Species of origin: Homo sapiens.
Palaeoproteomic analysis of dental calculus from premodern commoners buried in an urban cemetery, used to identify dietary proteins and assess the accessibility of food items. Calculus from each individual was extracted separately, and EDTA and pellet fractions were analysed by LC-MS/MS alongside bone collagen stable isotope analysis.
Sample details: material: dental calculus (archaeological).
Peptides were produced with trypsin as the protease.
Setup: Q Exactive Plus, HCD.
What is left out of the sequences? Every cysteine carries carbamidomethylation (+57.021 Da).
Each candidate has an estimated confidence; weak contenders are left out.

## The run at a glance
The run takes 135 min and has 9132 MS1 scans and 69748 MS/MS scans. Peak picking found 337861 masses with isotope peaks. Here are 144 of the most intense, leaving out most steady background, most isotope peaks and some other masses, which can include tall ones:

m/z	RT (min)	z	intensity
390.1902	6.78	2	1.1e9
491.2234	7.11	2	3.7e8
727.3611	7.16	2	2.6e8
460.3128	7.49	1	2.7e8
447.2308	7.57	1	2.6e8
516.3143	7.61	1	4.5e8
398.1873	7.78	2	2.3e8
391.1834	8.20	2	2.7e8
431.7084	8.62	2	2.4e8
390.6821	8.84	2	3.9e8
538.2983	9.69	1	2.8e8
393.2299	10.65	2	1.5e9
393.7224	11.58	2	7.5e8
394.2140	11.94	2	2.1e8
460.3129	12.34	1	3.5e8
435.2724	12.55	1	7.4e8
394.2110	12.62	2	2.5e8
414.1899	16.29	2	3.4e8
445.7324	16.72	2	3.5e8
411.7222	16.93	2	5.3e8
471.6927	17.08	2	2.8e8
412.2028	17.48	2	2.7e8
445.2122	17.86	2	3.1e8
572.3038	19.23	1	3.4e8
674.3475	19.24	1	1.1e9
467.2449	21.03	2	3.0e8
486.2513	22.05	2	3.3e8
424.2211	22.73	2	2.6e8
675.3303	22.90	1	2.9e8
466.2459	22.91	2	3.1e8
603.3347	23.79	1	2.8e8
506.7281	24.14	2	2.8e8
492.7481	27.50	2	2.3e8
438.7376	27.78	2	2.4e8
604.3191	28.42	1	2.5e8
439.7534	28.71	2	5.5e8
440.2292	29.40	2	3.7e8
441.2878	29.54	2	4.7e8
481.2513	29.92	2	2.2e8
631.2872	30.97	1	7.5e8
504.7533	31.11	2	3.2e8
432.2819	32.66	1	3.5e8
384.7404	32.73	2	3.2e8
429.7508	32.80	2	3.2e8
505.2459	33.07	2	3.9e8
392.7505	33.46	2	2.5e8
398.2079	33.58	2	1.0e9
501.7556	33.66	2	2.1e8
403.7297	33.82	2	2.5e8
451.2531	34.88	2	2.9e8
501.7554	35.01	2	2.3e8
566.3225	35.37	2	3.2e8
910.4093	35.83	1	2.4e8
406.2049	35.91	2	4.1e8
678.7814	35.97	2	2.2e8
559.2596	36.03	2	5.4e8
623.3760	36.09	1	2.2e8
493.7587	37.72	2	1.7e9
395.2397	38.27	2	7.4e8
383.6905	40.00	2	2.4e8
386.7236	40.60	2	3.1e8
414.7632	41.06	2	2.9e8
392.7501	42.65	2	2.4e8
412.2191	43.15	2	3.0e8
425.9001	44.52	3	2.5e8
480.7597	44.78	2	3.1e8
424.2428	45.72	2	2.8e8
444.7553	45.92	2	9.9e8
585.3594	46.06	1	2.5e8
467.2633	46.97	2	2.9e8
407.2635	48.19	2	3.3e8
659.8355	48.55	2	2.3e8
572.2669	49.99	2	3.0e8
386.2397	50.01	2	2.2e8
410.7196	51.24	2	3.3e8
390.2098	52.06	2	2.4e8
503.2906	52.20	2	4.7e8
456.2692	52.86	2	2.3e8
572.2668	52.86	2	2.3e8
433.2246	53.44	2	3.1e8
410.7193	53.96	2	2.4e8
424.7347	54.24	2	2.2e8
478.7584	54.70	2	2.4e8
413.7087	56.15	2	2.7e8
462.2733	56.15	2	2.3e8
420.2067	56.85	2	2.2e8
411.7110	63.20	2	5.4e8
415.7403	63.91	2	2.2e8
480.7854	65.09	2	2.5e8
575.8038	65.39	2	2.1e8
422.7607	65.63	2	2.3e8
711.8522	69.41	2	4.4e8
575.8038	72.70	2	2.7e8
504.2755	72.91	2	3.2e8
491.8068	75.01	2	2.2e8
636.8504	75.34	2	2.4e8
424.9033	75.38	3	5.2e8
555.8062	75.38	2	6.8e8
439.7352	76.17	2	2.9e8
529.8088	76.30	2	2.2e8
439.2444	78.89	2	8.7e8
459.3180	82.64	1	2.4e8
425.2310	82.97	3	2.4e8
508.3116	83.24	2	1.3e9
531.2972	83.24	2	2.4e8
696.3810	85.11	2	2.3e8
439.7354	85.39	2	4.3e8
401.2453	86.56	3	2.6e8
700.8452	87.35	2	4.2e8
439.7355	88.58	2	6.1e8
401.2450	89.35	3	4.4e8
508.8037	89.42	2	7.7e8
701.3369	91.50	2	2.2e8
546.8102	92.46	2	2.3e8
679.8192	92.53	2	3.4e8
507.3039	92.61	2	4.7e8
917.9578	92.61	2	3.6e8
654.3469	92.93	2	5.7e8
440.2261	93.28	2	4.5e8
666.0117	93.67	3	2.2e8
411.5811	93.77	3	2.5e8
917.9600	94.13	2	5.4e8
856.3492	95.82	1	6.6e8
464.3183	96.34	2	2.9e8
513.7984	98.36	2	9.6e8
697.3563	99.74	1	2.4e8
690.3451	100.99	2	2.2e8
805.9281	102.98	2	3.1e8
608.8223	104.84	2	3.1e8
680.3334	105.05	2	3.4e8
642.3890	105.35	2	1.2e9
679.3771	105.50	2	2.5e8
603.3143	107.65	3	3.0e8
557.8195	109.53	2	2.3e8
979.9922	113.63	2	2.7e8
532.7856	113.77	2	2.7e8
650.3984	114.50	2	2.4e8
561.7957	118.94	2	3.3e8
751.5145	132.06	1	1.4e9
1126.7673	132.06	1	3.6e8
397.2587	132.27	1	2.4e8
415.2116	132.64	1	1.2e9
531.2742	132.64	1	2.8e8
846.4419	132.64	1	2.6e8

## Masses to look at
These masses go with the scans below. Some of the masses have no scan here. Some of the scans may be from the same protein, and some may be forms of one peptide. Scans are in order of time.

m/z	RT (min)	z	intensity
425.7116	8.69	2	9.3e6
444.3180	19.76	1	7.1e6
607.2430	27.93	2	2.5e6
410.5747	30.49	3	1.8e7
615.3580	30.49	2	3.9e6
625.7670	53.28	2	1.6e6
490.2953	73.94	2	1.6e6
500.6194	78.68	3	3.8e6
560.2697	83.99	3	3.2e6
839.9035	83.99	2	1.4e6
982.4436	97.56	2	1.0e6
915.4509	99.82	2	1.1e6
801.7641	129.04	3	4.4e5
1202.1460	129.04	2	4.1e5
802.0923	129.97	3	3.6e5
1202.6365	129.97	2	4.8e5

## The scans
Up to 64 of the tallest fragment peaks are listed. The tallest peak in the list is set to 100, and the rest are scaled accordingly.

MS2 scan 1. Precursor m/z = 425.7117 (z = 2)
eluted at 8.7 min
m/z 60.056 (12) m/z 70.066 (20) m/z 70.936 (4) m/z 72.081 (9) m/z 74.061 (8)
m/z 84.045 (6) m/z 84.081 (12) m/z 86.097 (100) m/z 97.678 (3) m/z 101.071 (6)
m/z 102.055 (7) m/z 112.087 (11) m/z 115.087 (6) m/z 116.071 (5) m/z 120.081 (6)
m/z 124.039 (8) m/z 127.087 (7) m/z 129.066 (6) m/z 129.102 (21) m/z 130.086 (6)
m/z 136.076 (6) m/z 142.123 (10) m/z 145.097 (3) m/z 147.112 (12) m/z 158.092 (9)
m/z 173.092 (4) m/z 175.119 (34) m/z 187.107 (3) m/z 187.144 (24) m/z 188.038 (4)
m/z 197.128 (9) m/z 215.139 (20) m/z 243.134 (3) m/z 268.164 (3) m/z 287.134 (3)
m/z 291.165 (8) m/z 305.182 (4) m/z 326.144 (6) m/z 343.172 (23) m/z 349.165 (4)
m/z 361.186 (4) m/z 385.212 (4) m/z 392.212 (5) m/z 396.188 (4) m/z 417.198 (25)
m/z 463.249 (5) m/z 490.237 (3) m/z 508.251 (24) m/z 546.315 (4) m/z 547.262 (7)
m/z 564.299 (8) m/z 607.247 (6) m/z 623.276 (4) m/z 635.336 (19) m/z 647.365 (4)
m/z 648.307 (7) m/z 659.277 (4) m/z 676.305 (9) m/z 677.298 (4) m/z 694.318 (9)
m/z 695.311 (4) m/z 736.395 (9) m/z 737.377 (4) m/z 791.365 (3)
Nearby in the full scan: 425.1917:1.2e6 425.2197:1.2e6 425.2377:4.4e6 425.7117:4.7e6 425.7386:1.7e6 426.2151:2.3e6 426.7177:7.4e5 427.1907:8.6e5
Leading candidate: RADFGER
ID confidence: 50%
Competing matches: RAFDGER, 25%; anything else, 25%
Assignments, assuming the first: 175.119: y1, 417.198: prec-17^2, 508.251: y4, 343.172: b3, 112.087: R-17 immonium, 676.305: b6, 694.318: y6, 158.092: y1-17, 102.055: E immonium, 648.307: a6, 547.262: b5, 120.081: F immonium, 84.045: E-18 immonium, 326.144: b3-17, 361.186: y3, 623.276: y5, 659.277: b6-17, 287.134: y2-17, 490.237: b4

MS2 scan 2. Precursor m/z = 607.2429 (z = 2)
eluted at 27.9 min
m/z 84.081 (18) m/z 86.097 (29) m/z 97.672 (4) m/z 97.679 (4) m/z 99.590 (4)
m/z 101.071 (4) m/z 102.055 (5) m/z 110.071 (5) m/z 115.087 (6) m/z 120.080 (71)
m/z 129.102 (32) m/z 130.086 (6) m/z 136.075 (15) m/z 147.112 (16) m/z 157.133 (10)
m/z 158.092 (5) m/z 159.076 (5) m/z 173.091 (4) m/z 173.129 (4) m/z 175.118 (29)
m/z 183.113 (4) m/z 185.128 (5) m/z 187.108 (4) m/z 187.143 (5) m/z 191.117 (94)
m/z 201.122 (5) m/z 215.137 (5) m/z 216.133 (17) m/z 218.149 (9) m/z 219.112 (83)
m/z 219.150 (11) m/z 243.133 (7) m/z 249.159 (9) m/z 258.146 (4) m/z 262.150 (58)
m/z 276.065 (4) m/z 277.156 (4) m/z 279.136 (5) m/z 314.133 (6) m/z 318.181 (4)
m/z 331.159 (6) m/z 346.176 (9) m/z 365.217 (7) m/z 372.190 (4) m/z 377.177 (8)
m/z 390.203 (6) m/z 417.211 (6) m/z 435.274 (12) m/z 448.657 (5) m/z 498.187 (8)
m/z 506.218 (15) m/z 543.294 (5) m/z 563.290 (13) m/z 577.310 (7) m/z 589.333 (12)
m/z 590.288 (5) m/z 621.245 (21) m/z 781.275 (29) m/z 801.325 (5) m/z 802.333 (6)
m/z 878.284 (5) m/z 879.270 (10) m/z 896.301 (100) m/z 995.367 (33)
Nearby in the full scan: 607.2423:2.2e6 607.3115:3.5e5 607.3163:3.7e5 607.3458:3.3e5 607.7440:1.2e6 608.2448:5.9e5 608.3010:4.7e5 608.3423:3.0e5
Leading candidate: AFVN(+0.98)CDEN(+0.98)SR
ID confidence: 99%
Assignments: 896.301: y7, 191.117: a2, 219.112: b2, 120.080: F immonium, 262.150: y2, 995.367: y8, 781.275: y6, 175.118: y1, 621.245: y5, 506.218: y4, 879.270: y7-17, 498.187: y8^2, 377.177: y3, 448.657: y7^2, 158.092: y1-17, 878.284: y7-18, 102.055: E immonium, 276.065: int N(+0.98)C, 318.181: b3

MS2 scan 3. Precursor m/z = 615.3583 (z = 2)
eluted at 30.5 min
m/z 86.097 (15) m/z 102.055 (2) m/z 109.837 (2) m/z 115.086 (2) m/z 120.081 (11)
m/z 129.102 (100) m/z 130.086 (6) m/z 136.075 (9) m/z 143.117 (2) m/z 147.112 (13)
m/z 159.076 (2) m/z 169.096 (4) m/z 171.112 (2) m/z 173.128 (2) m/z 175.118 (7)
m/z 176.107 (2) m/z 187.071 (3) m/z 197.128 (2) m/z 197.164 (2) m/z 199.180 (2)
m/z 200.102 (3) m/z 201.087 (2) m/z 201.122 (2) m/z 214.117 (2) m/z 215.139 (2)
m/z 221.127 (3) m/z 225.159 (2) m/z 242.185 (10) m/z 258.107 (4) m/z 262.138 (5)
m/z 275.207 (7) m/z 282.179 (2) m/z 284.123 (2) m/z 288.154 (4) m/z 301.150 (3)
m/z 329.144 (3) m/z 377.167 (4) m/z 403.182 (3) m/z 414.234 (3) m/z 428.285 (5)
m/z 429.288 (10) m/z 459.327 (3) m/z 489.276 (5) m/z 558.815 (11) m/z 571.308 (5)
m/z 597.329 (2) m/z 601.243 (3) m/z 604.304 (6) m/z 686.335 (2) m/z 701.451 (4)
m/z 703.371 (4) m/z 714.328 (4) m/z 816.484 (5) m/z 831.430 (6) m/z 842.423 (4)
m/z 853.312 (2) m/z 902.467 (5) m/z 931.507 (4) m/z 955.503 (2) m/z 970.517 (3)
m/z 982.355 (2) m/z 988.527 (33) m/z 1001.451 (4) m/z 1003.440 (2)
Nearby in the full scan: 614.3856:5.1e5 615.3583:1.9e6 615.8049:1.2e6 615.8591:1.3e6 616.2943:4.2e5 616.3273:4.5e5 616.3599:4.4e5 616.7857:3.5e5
Leading candidate: LKGDDLQ(+0.98)AIKK
ID confidence: 98%
Assignments: 129.102: y1-18, 988.527: y9, 86.097: L/I immonium, 147.112: y1, 558.815: y10^2, 242.185: b2, 275.207: y2, 130.086: y1-17, 816.484: y7, 842.423: b8, 701.451: y6, 931.507: y8, 459.327: y4, 414.234: b4, 301.150: int KGD, 970.517: y9-18, 955.503: b9, 225.159: b2-17, 282.179: b3-17

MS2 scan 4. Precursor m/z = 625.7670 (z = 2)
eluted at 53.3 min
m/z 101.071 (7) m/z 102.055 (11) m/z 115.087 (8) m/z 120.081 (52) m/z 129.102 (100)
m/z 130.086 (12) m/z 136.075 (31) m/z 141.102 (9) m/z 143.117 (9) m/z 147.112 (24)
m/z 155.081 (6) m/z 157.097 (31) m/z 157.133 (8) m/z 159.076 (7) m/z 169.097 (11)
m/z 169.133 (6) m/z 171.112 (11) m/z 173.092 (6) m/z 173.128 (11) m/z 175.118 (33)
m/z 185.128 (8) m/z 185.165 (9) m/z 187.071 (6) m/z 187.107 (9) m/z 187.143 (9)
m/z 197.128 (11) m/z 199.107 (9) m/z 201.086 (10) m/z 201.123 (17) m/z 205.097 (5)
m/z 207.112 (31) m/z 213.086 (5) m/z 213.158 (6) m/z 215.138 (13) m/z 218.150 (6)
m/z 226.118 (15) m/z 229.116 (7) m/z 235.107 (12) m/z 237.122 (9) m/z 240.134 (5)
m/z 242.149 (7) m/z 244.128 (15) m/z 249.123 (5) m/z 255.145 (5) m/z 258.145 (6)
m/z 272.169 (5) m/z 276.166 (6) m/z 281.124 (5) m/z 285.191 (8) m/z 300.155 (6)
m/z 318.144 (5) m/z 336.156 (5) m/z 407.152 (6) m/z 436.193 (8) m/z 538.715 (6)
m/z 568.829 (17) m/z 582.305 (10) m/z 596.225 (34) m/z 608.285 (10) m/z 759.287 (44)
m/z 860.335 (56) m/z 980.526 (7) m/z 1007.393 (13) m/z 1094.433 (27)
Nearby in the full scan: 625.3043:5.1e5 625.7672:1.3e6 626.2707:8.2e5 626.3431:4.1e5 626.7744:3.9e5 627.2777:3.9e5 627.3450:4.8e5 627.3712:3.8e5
Leading candidate: GVSFTYCCTR
ID confidence: 99%
Assignments: 129.102: a2, 860.335: y6, 120.081: F immonium, 759.287: y5, 596.225: y4, 175.118: y1, 136.075: Y immonium, 157.097: b2, 207.112: int SF-28, 1094.433: y8, 244.128: b3, 226.118: b3-18, 235.107: int SF, 169.097: int VS-18, 187.107: int VS, 436.193: y3, 538.715: y8-18^2, 276.166: y2, 336.156: int SFT, 249.123: int FT, 318.144: int SFT-18

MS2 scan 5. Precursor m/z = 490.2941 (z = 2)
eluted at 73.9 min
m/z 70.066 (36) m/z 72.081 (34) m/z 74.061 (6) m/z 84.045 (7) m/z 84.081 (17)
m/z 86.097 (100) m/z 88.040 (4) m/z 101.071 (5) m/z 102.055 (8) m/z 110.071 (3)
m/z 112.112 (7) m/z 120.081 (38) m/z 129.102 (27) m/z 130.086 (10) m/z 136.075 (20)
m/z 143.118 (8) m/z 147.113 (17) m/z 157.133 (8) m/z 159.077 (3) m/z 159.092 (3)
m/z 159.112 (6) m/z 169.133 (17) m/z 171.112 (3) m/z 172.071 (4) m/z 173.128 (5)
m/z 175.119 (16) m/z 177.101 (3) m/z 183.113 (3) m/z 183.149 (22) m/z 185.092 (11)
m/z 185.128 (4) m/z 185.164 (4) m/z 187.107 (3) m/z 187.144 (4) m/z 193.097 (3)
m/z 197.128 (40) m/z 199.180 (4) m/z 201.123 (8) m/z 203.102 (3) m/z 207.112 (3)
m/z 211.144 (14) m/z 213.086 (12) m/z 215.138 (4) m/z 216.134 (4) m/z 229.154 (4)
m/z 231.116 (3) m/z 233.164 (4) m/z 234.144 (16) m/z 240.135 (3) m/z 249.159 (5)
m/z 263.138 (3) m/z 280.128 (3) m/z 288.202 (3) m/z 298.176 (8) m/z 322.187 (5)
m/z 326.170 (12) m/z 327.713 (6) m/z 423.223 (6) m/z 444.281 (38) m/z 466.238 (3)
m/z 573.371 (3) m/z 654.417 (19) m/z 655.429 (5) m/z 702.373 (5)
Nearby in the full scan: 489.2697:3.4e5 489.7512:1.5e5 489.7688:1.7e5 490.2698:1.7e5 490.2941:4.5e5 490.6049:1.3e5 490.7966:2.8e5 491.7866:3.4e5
Leading candidate: (+26.02)-LGEPIPISK
ID confidence: 85%
Competing matches: anything else, 15%
Assignments: 86.097: L/I immonium, 197.128: b2, 444.281: y4, 70.066: P immonium, 129.102: y1-18, 183.149: int PI-28, 654.417: y6, 147.113: y1, 169.133: a2, 84.081: K-17 immonium, 234.144: y2, 211.144: int PI, 326.170: b3, 130.086: y1-17, 298.176: a3, 102.055: E immonium, 201.123: int IS, 84.045: E-18 immonium, 112.112: a1, 423.223: b4, 327.713: y6^2, 173.128: int IS-28, 216.134: y2-18, 183.113: int IS-18

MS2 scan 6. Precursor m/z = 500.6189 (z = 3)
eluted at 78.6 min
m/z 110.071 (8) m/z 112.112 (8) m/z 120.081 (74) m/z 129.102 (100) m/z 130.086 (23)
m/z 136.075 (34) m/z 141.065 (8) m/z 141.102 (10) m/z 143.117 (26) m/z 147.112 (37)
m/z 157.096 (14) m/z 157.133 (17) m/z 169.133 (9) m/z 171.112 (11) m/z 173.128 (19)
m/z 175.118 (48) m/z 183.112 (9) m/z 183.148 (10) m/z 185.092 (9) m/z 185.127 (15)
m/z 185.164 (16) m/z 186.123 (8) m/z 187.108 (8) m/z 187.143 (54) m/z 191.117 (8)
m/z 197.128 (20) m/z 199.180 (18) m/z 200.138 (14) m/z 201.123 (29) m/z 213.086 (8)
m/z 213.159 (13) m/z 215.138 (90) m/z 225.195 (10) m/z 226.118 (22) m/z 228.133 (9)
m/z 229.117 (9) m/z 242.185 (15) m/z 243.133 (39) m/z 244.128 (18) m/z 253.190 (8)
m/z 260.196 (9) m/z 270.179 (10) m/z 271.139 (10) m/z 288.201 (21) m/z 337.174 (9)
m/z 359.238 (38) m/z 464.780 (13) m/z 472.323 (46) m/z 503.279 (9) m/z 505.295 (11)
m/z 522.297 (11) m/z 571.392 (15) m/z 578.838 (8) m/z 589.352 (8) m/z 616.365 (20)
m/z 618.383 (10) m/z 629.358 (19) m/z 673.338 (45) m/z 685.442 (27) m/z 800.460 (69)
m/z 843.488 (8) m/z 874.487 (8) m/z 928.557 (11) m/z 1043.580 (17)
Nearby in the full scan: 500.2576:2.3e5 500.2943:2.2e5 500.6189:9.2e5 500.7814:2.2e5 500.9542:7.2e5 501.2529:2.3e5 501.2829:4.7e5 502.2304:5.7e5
Leading candidate: LETLDKN(+0.98)NVLAIR
ID confidence: 95%
Competing matches: LETLDKNN(+0.98)VLAIR, 5%
Assignments, assuming the first: 215.138: a2, 800.460: y7, 175.118: y1, 472.323: y4, 243.133: b2, 359.238: y3, 685.442: y6, 288.201: y2, 629.358: y11^2, 1043.580: y9, 571.392: y5, 464.780: y8^2, 928.557: y8, 522.297: y9^2, 578.838: y10^2

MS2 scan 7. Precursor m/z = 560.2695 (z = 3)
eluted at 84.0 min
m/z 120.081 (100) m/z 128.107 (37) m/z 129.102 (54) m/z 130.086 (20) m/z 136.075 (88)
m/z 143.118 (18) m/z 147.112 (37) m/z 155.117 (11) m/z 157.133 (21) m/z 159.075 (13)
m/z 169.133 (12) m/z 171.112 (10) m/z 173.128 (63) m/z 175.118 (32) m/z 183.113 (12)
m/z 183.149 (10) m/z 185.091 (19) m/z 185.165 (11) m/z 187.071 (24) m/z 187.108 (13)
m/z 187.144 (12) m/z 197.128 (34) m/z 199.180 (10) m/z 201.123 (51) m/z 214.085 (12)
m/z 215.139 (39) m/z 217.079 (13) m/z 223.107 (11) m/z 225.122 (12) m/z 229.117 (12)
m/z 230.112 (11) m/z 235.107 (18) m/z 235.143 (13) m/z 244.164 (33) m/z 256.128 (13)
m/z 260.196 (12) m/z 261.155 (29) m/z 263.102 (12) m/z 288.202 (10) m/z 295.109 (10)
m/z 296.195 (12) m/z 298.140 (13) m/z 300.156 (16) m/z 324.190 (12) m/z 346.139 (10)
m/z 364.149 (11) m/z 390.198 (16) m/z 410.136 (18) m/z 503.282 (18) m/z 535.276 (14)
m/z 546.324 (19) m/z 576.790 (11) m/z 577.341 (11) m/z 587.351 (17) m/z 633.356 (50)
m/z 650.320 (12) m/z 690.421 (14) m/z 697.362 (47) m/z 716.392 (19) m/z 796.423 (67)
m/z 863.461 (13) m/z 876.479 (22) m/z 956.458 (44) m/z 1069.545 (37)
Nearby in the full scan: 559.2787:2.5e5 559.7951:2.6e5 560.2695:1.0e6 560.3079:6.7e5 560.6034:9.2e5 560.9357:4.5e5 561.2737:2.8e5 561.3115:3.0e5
Leading candidate: VTDFM(+15.99)LCVGHLEGGK
ID confidence: 99%
Assignments: 120.081: F immonium, 796.423: y8, 173.128: a2, 129.102: y1-18, 201.123: b2, 697.362: y7, 956.458: y9, 1069.545: y10, 147.112: y1, 261.155: y3, 130.086: y1-17, 410.136: int DFM(+15.99), 503.282: y5, 390.198: y4, 300.156: int LEG, 535.276: y10^2, 187.108: y2-17, 298.140: b3-18, 183.113: b2-18, 364.149: int TDF, 346.139: int TDF-18

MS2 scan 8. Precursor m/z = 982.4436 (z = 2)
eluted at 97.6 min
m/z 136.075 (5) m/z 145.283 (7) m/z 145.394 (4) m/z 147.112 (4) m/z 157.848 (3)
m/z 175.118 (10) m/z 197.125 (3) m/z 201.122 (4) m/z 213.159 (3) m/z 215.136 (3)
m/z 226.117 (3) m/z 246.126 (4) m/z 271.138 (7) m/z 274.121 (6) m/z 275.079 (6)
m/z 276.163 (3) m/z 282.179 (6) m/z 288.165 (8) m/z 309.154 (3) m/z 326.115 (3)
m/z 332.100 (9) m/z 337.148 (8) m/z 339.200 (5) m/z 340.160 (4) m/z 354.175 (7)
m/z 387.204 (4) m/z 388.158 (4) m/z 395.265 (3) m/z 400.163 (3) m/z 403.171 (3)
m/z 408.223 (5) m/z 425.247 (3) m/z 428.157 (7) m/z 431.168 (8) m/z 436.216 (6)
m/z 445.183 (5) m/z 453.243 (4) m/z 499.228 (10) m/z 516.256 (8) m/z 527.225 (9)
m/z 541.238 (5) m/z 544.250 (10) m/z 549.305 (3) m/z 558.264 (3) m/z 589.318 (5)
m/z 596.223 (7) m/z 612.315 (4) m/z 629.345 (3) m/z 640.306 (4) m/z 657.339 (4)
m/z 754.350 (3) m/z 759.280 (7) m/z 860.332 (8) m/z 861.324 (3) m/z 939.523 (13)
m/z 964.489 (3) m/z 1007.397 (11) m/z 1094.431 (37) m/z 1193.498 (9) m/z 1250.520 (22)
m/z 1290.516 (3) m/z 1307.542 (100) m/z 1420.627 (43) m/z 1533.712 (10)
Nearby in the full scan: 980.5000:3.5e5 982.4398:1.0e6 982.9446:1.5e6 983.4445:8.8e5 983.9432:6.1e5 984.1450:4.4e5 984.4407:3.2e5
Compared with scan 4, this peptide measures about 713.35 Da heavier. Shared peaks include that scan's y1, y2, y4, y5, y6 and y8.
Leading candidate: VGNCLIGGVSFTYCCTR
ID confidence: 99%
Assignments: 1307.542: y11, 1420.627: y12, 1094.431: y8, 1250.520: y10, 1007.397: y7, 544.250: b5, 175.118: y1, 1533.712: y13, 332.100: int GNC, 527.225: b5-17, 1193.498: y9, 860.332: y6, 431.168: b4, 516.256: a5, 759.280: y5, 596.223: y4, 271.138: b3, 275.079: int NC, 274.121: int CL, 445.183: int GNCL, 136.075: Y immonium, 657.339: b6, 640.306: b6-17, 387.204: int CLI, 246.126: int CL-28, 1290.516: y11-17, 403.171: a4, 754.350: b8-17, 276.163: y2

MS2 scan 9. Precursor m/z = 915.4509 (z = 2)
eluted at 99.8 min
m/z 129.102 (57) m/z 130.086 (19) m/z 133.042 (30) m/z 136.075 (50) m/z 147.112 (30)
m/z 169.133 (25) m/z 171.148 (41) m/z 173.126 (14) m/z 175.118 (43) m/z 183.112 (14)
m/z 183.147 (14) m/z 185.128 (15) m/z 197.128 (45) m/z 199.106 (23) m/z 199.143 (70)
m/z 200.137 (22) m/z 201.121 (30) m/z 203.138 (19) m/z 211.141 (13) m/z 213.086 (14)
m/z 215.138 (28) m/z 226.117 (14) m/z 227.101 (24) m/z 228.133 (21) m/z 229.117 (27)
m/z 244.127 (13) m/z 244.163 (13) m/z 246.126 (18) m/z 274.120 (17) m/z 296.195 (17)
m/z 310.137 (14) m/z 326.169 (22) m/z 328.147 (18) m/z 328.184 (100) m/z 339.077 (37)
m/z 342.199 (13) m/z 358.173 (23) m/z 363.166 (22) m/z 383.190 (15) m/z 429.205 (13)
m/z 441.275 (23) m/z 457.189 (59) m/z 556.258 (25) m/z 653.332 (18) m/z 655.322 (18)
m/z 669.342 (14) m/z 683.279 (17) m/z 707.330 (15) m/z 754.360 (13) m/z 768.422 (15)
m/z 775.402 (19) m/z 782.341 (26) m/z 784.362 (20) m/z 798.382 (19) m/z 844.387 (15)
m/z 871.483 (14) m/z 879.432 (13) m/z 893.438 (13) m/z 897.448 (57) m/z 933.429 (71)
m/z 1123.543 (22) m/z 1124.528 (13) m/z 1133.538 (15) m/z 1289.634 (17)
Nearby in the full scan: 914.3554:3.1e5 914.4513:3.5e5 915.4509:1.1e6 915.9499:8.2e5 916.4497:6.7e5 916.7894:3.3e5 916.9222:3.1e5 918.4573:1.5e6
Leading candidate: VVELPTEEPEVGSTCLA
ID confidence: 90%
Assignments: 328.184: b3, 933.429: y9, 199.143: b2, 457.189: int PTEE, 897.448: b8, 171.148: a2, 133.042: C(cam) immonium, 441.275: b4, 1123.543: b10, 363.166: y3, 326.169: int PEV, 203.138: y2, 328.147: int PTE, 683.279: int PTEEPE, 707.330: y7, 185.128: y2-18, 383.190: int PEVG, 226.117: int VGS-18, 310.137: int PTE-18, 342.199: int VEL, 879.432: b8-18, 244.127: int VGS

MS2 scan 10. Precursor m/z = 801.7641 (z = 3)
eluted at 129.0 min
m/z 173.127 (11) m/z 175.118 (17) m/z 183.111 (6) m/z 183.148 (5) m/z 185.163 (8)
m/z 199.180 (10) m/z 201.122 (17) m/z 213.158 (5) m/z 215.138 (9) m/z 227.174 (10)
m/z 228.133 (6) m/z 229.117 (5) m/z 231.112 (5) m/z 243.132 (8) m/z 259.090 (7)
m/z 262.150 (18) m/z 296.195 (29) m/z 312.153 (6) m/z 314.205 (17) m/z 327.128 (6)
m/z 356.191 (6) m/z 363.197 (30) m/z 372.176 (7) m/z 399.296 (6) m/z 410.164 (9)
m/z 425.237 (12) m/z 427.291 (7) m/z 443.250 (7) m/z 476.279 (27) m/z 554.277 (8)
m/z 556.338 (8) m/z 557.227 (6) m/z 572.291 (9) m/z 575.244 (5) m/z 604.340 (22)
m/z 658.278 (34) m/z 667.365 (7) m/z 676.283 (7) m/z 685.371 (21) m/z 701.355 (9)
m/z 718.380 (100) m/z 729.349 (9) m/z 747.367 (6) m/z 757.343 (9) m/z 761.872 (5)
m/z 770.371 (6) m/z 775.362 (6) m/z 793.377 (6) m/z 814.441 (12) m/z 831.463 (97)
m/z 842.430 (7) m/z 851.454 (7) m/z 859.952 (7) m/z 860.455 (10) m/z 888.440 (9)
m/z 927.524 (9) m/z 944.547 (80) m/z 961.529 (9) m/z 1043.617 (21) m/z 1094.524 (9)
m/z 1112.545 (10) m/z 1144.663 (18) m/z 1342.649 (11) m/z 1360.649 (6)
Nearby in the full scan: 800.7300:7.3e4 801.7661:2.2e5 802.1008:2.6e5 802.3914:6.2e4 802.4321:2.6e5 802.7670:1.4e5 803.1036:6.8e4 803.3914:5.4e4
Leading candidate: LSLLEEPGN(+0.98)GTFTVILNQLTSR
ID confidence: 90%
Assignments: 718.380: y6, 831.463: y7, 944.547: y8, 363.197: y3, 296.195: b3-18, 476.279: y4, 604.340: y5, 685.371: b6, 1043.617: y9, 262.150: y2, 1144.663: y10, 175.118: y1, 314.205: b3, 201.122: b2, 814.441: y7-17, 1342.649: b13-18, 173.127: a2, 199.180: int LL-28, 860.455: y16^2 isotope, 227.174: int LL, 1112.545: b11, 701.355: y6-17, 1094.524: b11-18, 927.524: y8-17, 215.138: int LT, 243.132: int LE, 185.163: int VI-28, 372.176: int LEE, 859.952: y16^2, 427.291: b4, 667.365: b6-18, 443.250: int SLLE, 259.090: int EE, 1360.649: b13, 356.191: int LNQ, 327.128: int PGN(+0.98)G, 228.133: int LN, 399.296: a4, 183.111: b2-18, 575.244: int PGN(+0.98)GTF, 213.158: int VI

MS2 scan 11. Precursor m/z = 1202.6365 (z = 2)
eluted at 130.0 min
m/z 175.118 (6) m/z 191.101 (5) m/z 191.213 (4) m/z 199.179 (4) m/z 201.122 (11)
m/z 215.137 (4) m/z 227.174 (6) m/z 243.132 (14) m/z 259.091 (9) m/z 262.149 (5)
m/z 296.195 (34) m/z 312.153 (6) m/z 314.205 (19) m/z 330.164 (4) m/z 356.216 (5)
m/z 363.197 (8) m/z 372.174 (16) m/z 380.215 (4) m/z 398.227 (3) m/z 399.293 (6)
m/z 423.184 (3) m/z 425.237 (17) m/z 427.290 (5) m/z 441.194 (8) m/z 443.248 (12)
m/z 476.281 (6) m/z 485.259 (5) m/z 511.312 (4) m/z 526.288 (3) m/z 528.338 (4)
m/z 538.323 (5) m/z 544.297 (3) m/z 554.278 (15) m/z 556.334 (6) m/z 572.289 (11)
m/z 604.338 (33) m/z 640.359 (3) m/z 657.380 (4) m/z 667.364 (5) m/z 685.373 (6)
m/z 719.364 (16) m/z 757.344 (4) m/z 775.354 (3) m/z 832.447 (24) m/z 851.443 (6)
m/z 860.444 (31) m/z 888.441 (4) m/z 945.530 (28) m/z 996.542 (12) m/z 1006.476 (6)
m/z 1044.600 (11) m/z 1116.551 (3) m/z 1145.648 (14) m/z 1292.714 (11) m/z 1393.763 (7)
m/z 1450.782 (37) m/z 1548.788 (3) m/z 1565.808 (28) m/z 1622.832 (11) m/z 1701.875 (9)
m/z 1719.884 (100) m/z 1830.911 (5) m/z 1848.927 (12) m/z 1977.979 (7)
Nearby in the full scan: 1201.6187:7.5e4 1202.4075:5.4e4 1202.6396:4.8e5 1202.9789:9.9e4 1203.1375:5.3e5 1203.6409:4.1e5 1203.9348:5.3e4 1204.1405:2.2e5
Compared with scan 10, the neutral mass is about 0.99 Da heavier. The peaks in common include scan 10's b3, b4, b6, y1, y2, y3, y4 and y5. Shifted by that mass: that scan's y6 to 719.364, y7 to 832.447, y8 to 945.530, y9 to 1044.600, y10 to 1145.648.
Leading candidate: LSLLEEPGN(+0.98)GTFTVILN(+0.98)QLTSR
ID confidence: 98%
Assignments: 1719.884: y16, 1450.782: y13, 296.195: b3-18, 604.338: y5, 860.444: y16^2, 945.530: y8, 1565.808: y14, 832.447: y7, 314.205: b3, 372.174: int LEE, 719.364: y6, 243.132: int LE, 1145.648: y10, 1848.927: y17, 443.248: int SLLE, 1292.714: y11, 1044.600: y9, 201.122: b2, 1622.832: y15, 259.091: int EE, 1701.875: y16-18, 363.197: y3, 1393.763: y12, 1977.979: y18, 556.334: b5, 685.373: b6, 476.281: y4, 175.118: y1, 399.293: a4, 227.174: int LL, 851.443: y16-18^2, 1830.911: y17-18, 356.216: int LLE, 262.149: y2, 667.364: b6-18, 427.290: b4, 538.323: b5-18, 485.259: int LLEE, 215.137: int LT, 199.179: int LL-28, 528.338: a5, 657.380: a6, 1548.788: y14-17

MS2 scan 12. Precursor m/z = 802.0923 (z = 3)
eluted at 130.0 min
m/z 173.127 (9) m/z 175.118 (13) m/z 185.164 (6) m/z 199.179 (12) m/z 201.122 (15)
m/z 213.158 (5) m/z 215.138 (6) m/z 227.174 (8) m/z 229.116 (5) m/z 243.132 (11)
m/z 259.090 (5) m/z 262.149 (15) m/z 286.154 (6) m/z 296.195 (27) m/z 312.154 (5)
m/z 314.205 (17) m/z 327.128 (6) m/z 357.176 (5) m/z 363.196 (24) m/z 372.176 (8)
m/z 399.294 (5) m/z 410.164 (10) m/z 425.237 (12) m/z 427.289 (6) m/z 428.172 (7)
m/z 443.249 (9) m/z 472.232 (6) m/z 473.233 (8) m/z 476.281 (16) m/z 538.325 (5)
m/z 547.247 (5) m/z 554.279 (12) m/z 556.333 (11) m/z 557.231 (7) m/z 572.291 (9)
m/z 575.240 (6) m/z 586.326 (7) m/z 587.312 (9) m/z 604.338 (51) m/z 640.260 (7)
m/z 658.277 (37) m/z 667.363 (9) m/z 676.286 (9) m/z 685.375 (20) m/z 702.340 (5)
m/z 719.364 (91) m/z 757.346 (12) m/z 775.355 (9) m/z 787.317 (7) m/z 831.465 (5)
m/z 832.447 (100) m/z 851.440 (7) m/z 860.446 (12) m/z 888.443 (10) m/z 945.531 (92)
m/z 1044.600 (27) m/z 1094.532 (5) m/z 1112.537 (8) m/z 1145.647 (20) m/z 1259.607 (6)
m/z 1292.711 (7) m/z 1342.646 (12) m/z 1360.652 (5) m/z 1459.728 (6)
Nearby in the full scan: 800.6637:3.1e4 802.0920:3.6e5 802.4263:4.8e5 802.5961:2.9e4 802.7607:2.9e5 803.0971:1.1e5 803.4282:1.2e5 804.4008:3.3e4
Same neutral mass as scan 11, in a different charge state and at about the same time. The peaks in common include scan 11's y5, y6, y7, y8, y9, y10, y11 and y16^2.
Leading candidate: LSLLEEPGN(+0.98)GTFTVILN(+0.98)QLTSR
ID confidence: 90%
Assignments: 832.447: y7, 945.531: y8, 719.364: y6, 604.338: y5, 296.195: b3-18, 1044.600: y9, 363.196: y3, 685.375: b6, 1145.647: y10, 314.205: b3, 476.281: y4, 262.149: y2, 201.122: b2, 175.118: y1, 199.179: int LL-28, 860.446: y16^2, 1342.646: b13-18, 556.333: b5, 243.132: int LE, 667.363: b6-18, 173.127: a2, 443.249: int SLLE, 587.312: y5-17, 372.176: int LEE, 1112.537: b11, 227.174: int LL, 586.326: y5-18, 851.440: y16-18^2, 1292.711: y11, 428.172: int PGN(+0.98)GT, 185.164: int VI-28, 327.128: int PGN(+0.98)G, 215.138: int LT, 427.289: b4, 575.240: int PGN(+0.98)GTF, 1259.607: b12, 1459.728: b14, 538.325: b5-18, 1094.532: b11-18, 1360.652: b13, 259.090: int EE, 399.294: a4, 702.340: y6-17, 357.176: int LN(+0.98)Q, 229.116: int LN(+0.98), 213.158: int VI

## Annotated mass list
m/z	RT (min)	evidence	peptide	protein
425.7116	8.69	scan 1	RADFGER (uncertain)	-
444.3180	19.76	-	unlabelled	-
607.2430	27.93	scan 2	AFVN(+0.98)CDEN(+0.98)SR	PIGR
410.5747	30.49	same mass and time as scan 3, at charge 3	LKGDDLQ(+0.98)AIKK	HNRNPC
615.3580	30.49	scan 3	LKGDDLQ(+0.98)AIKK	HNRNPC
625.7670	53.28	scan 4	GVSFTYCCTR	DEFA4
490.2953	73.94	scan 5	(+26.02)-LGEPIPISK	FAH
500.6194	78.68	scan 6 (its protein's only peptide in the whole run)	LETLDKN(+0.98)NVLAIR (site uncertain)	OLFM4 (rests on one peptide)
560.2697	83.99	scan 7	VTDFM(+15.99)LCVGHLEGGK	KLK1
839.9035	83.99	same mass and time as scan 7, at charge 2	VTDFM(+15.99)LCVGHLEGGK	KLK1
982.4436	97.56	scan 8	VGNCLIGGVSFTYCCTR	DEFA4
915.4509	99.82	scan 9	VVELPTEEPEVGSTCLA	KLK1
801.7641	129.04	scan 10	LSLLEEPGN(+0.98)GTFTVILNQLTSR	PIGR
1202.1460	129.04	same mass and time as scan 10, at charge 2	LSLLEEPGN(+0.98)GTFTVILNQLTSR	PIGR
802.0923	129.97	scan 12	LSLLEEPGN(+0.98)GTFTVILN(+0.98)QLTSR	PIGR
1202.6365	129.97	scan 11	LSLLEEPGN(+0.98)GTFTVILN(+0.98)QLTSR	PIGR

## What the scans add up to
- Scans 2, 10, 11 and 12: 2 peptides of Polymeric immunoglobulin receptor (PIGR, P01833). These scans cover residues 413-434 and 516-525 of its 764 residues.
- Scans 4 and 8: 2 peptides of Defensin alpha 4 (DEFA4, P12838). These scans cover residues 79-95 of its 97 residues.
- Scans 7 and 9: 2 peptides of Kallikrein-1 (KLK1, P06870). These scans cover residues 139-155 and 193-207 of its 262 residues.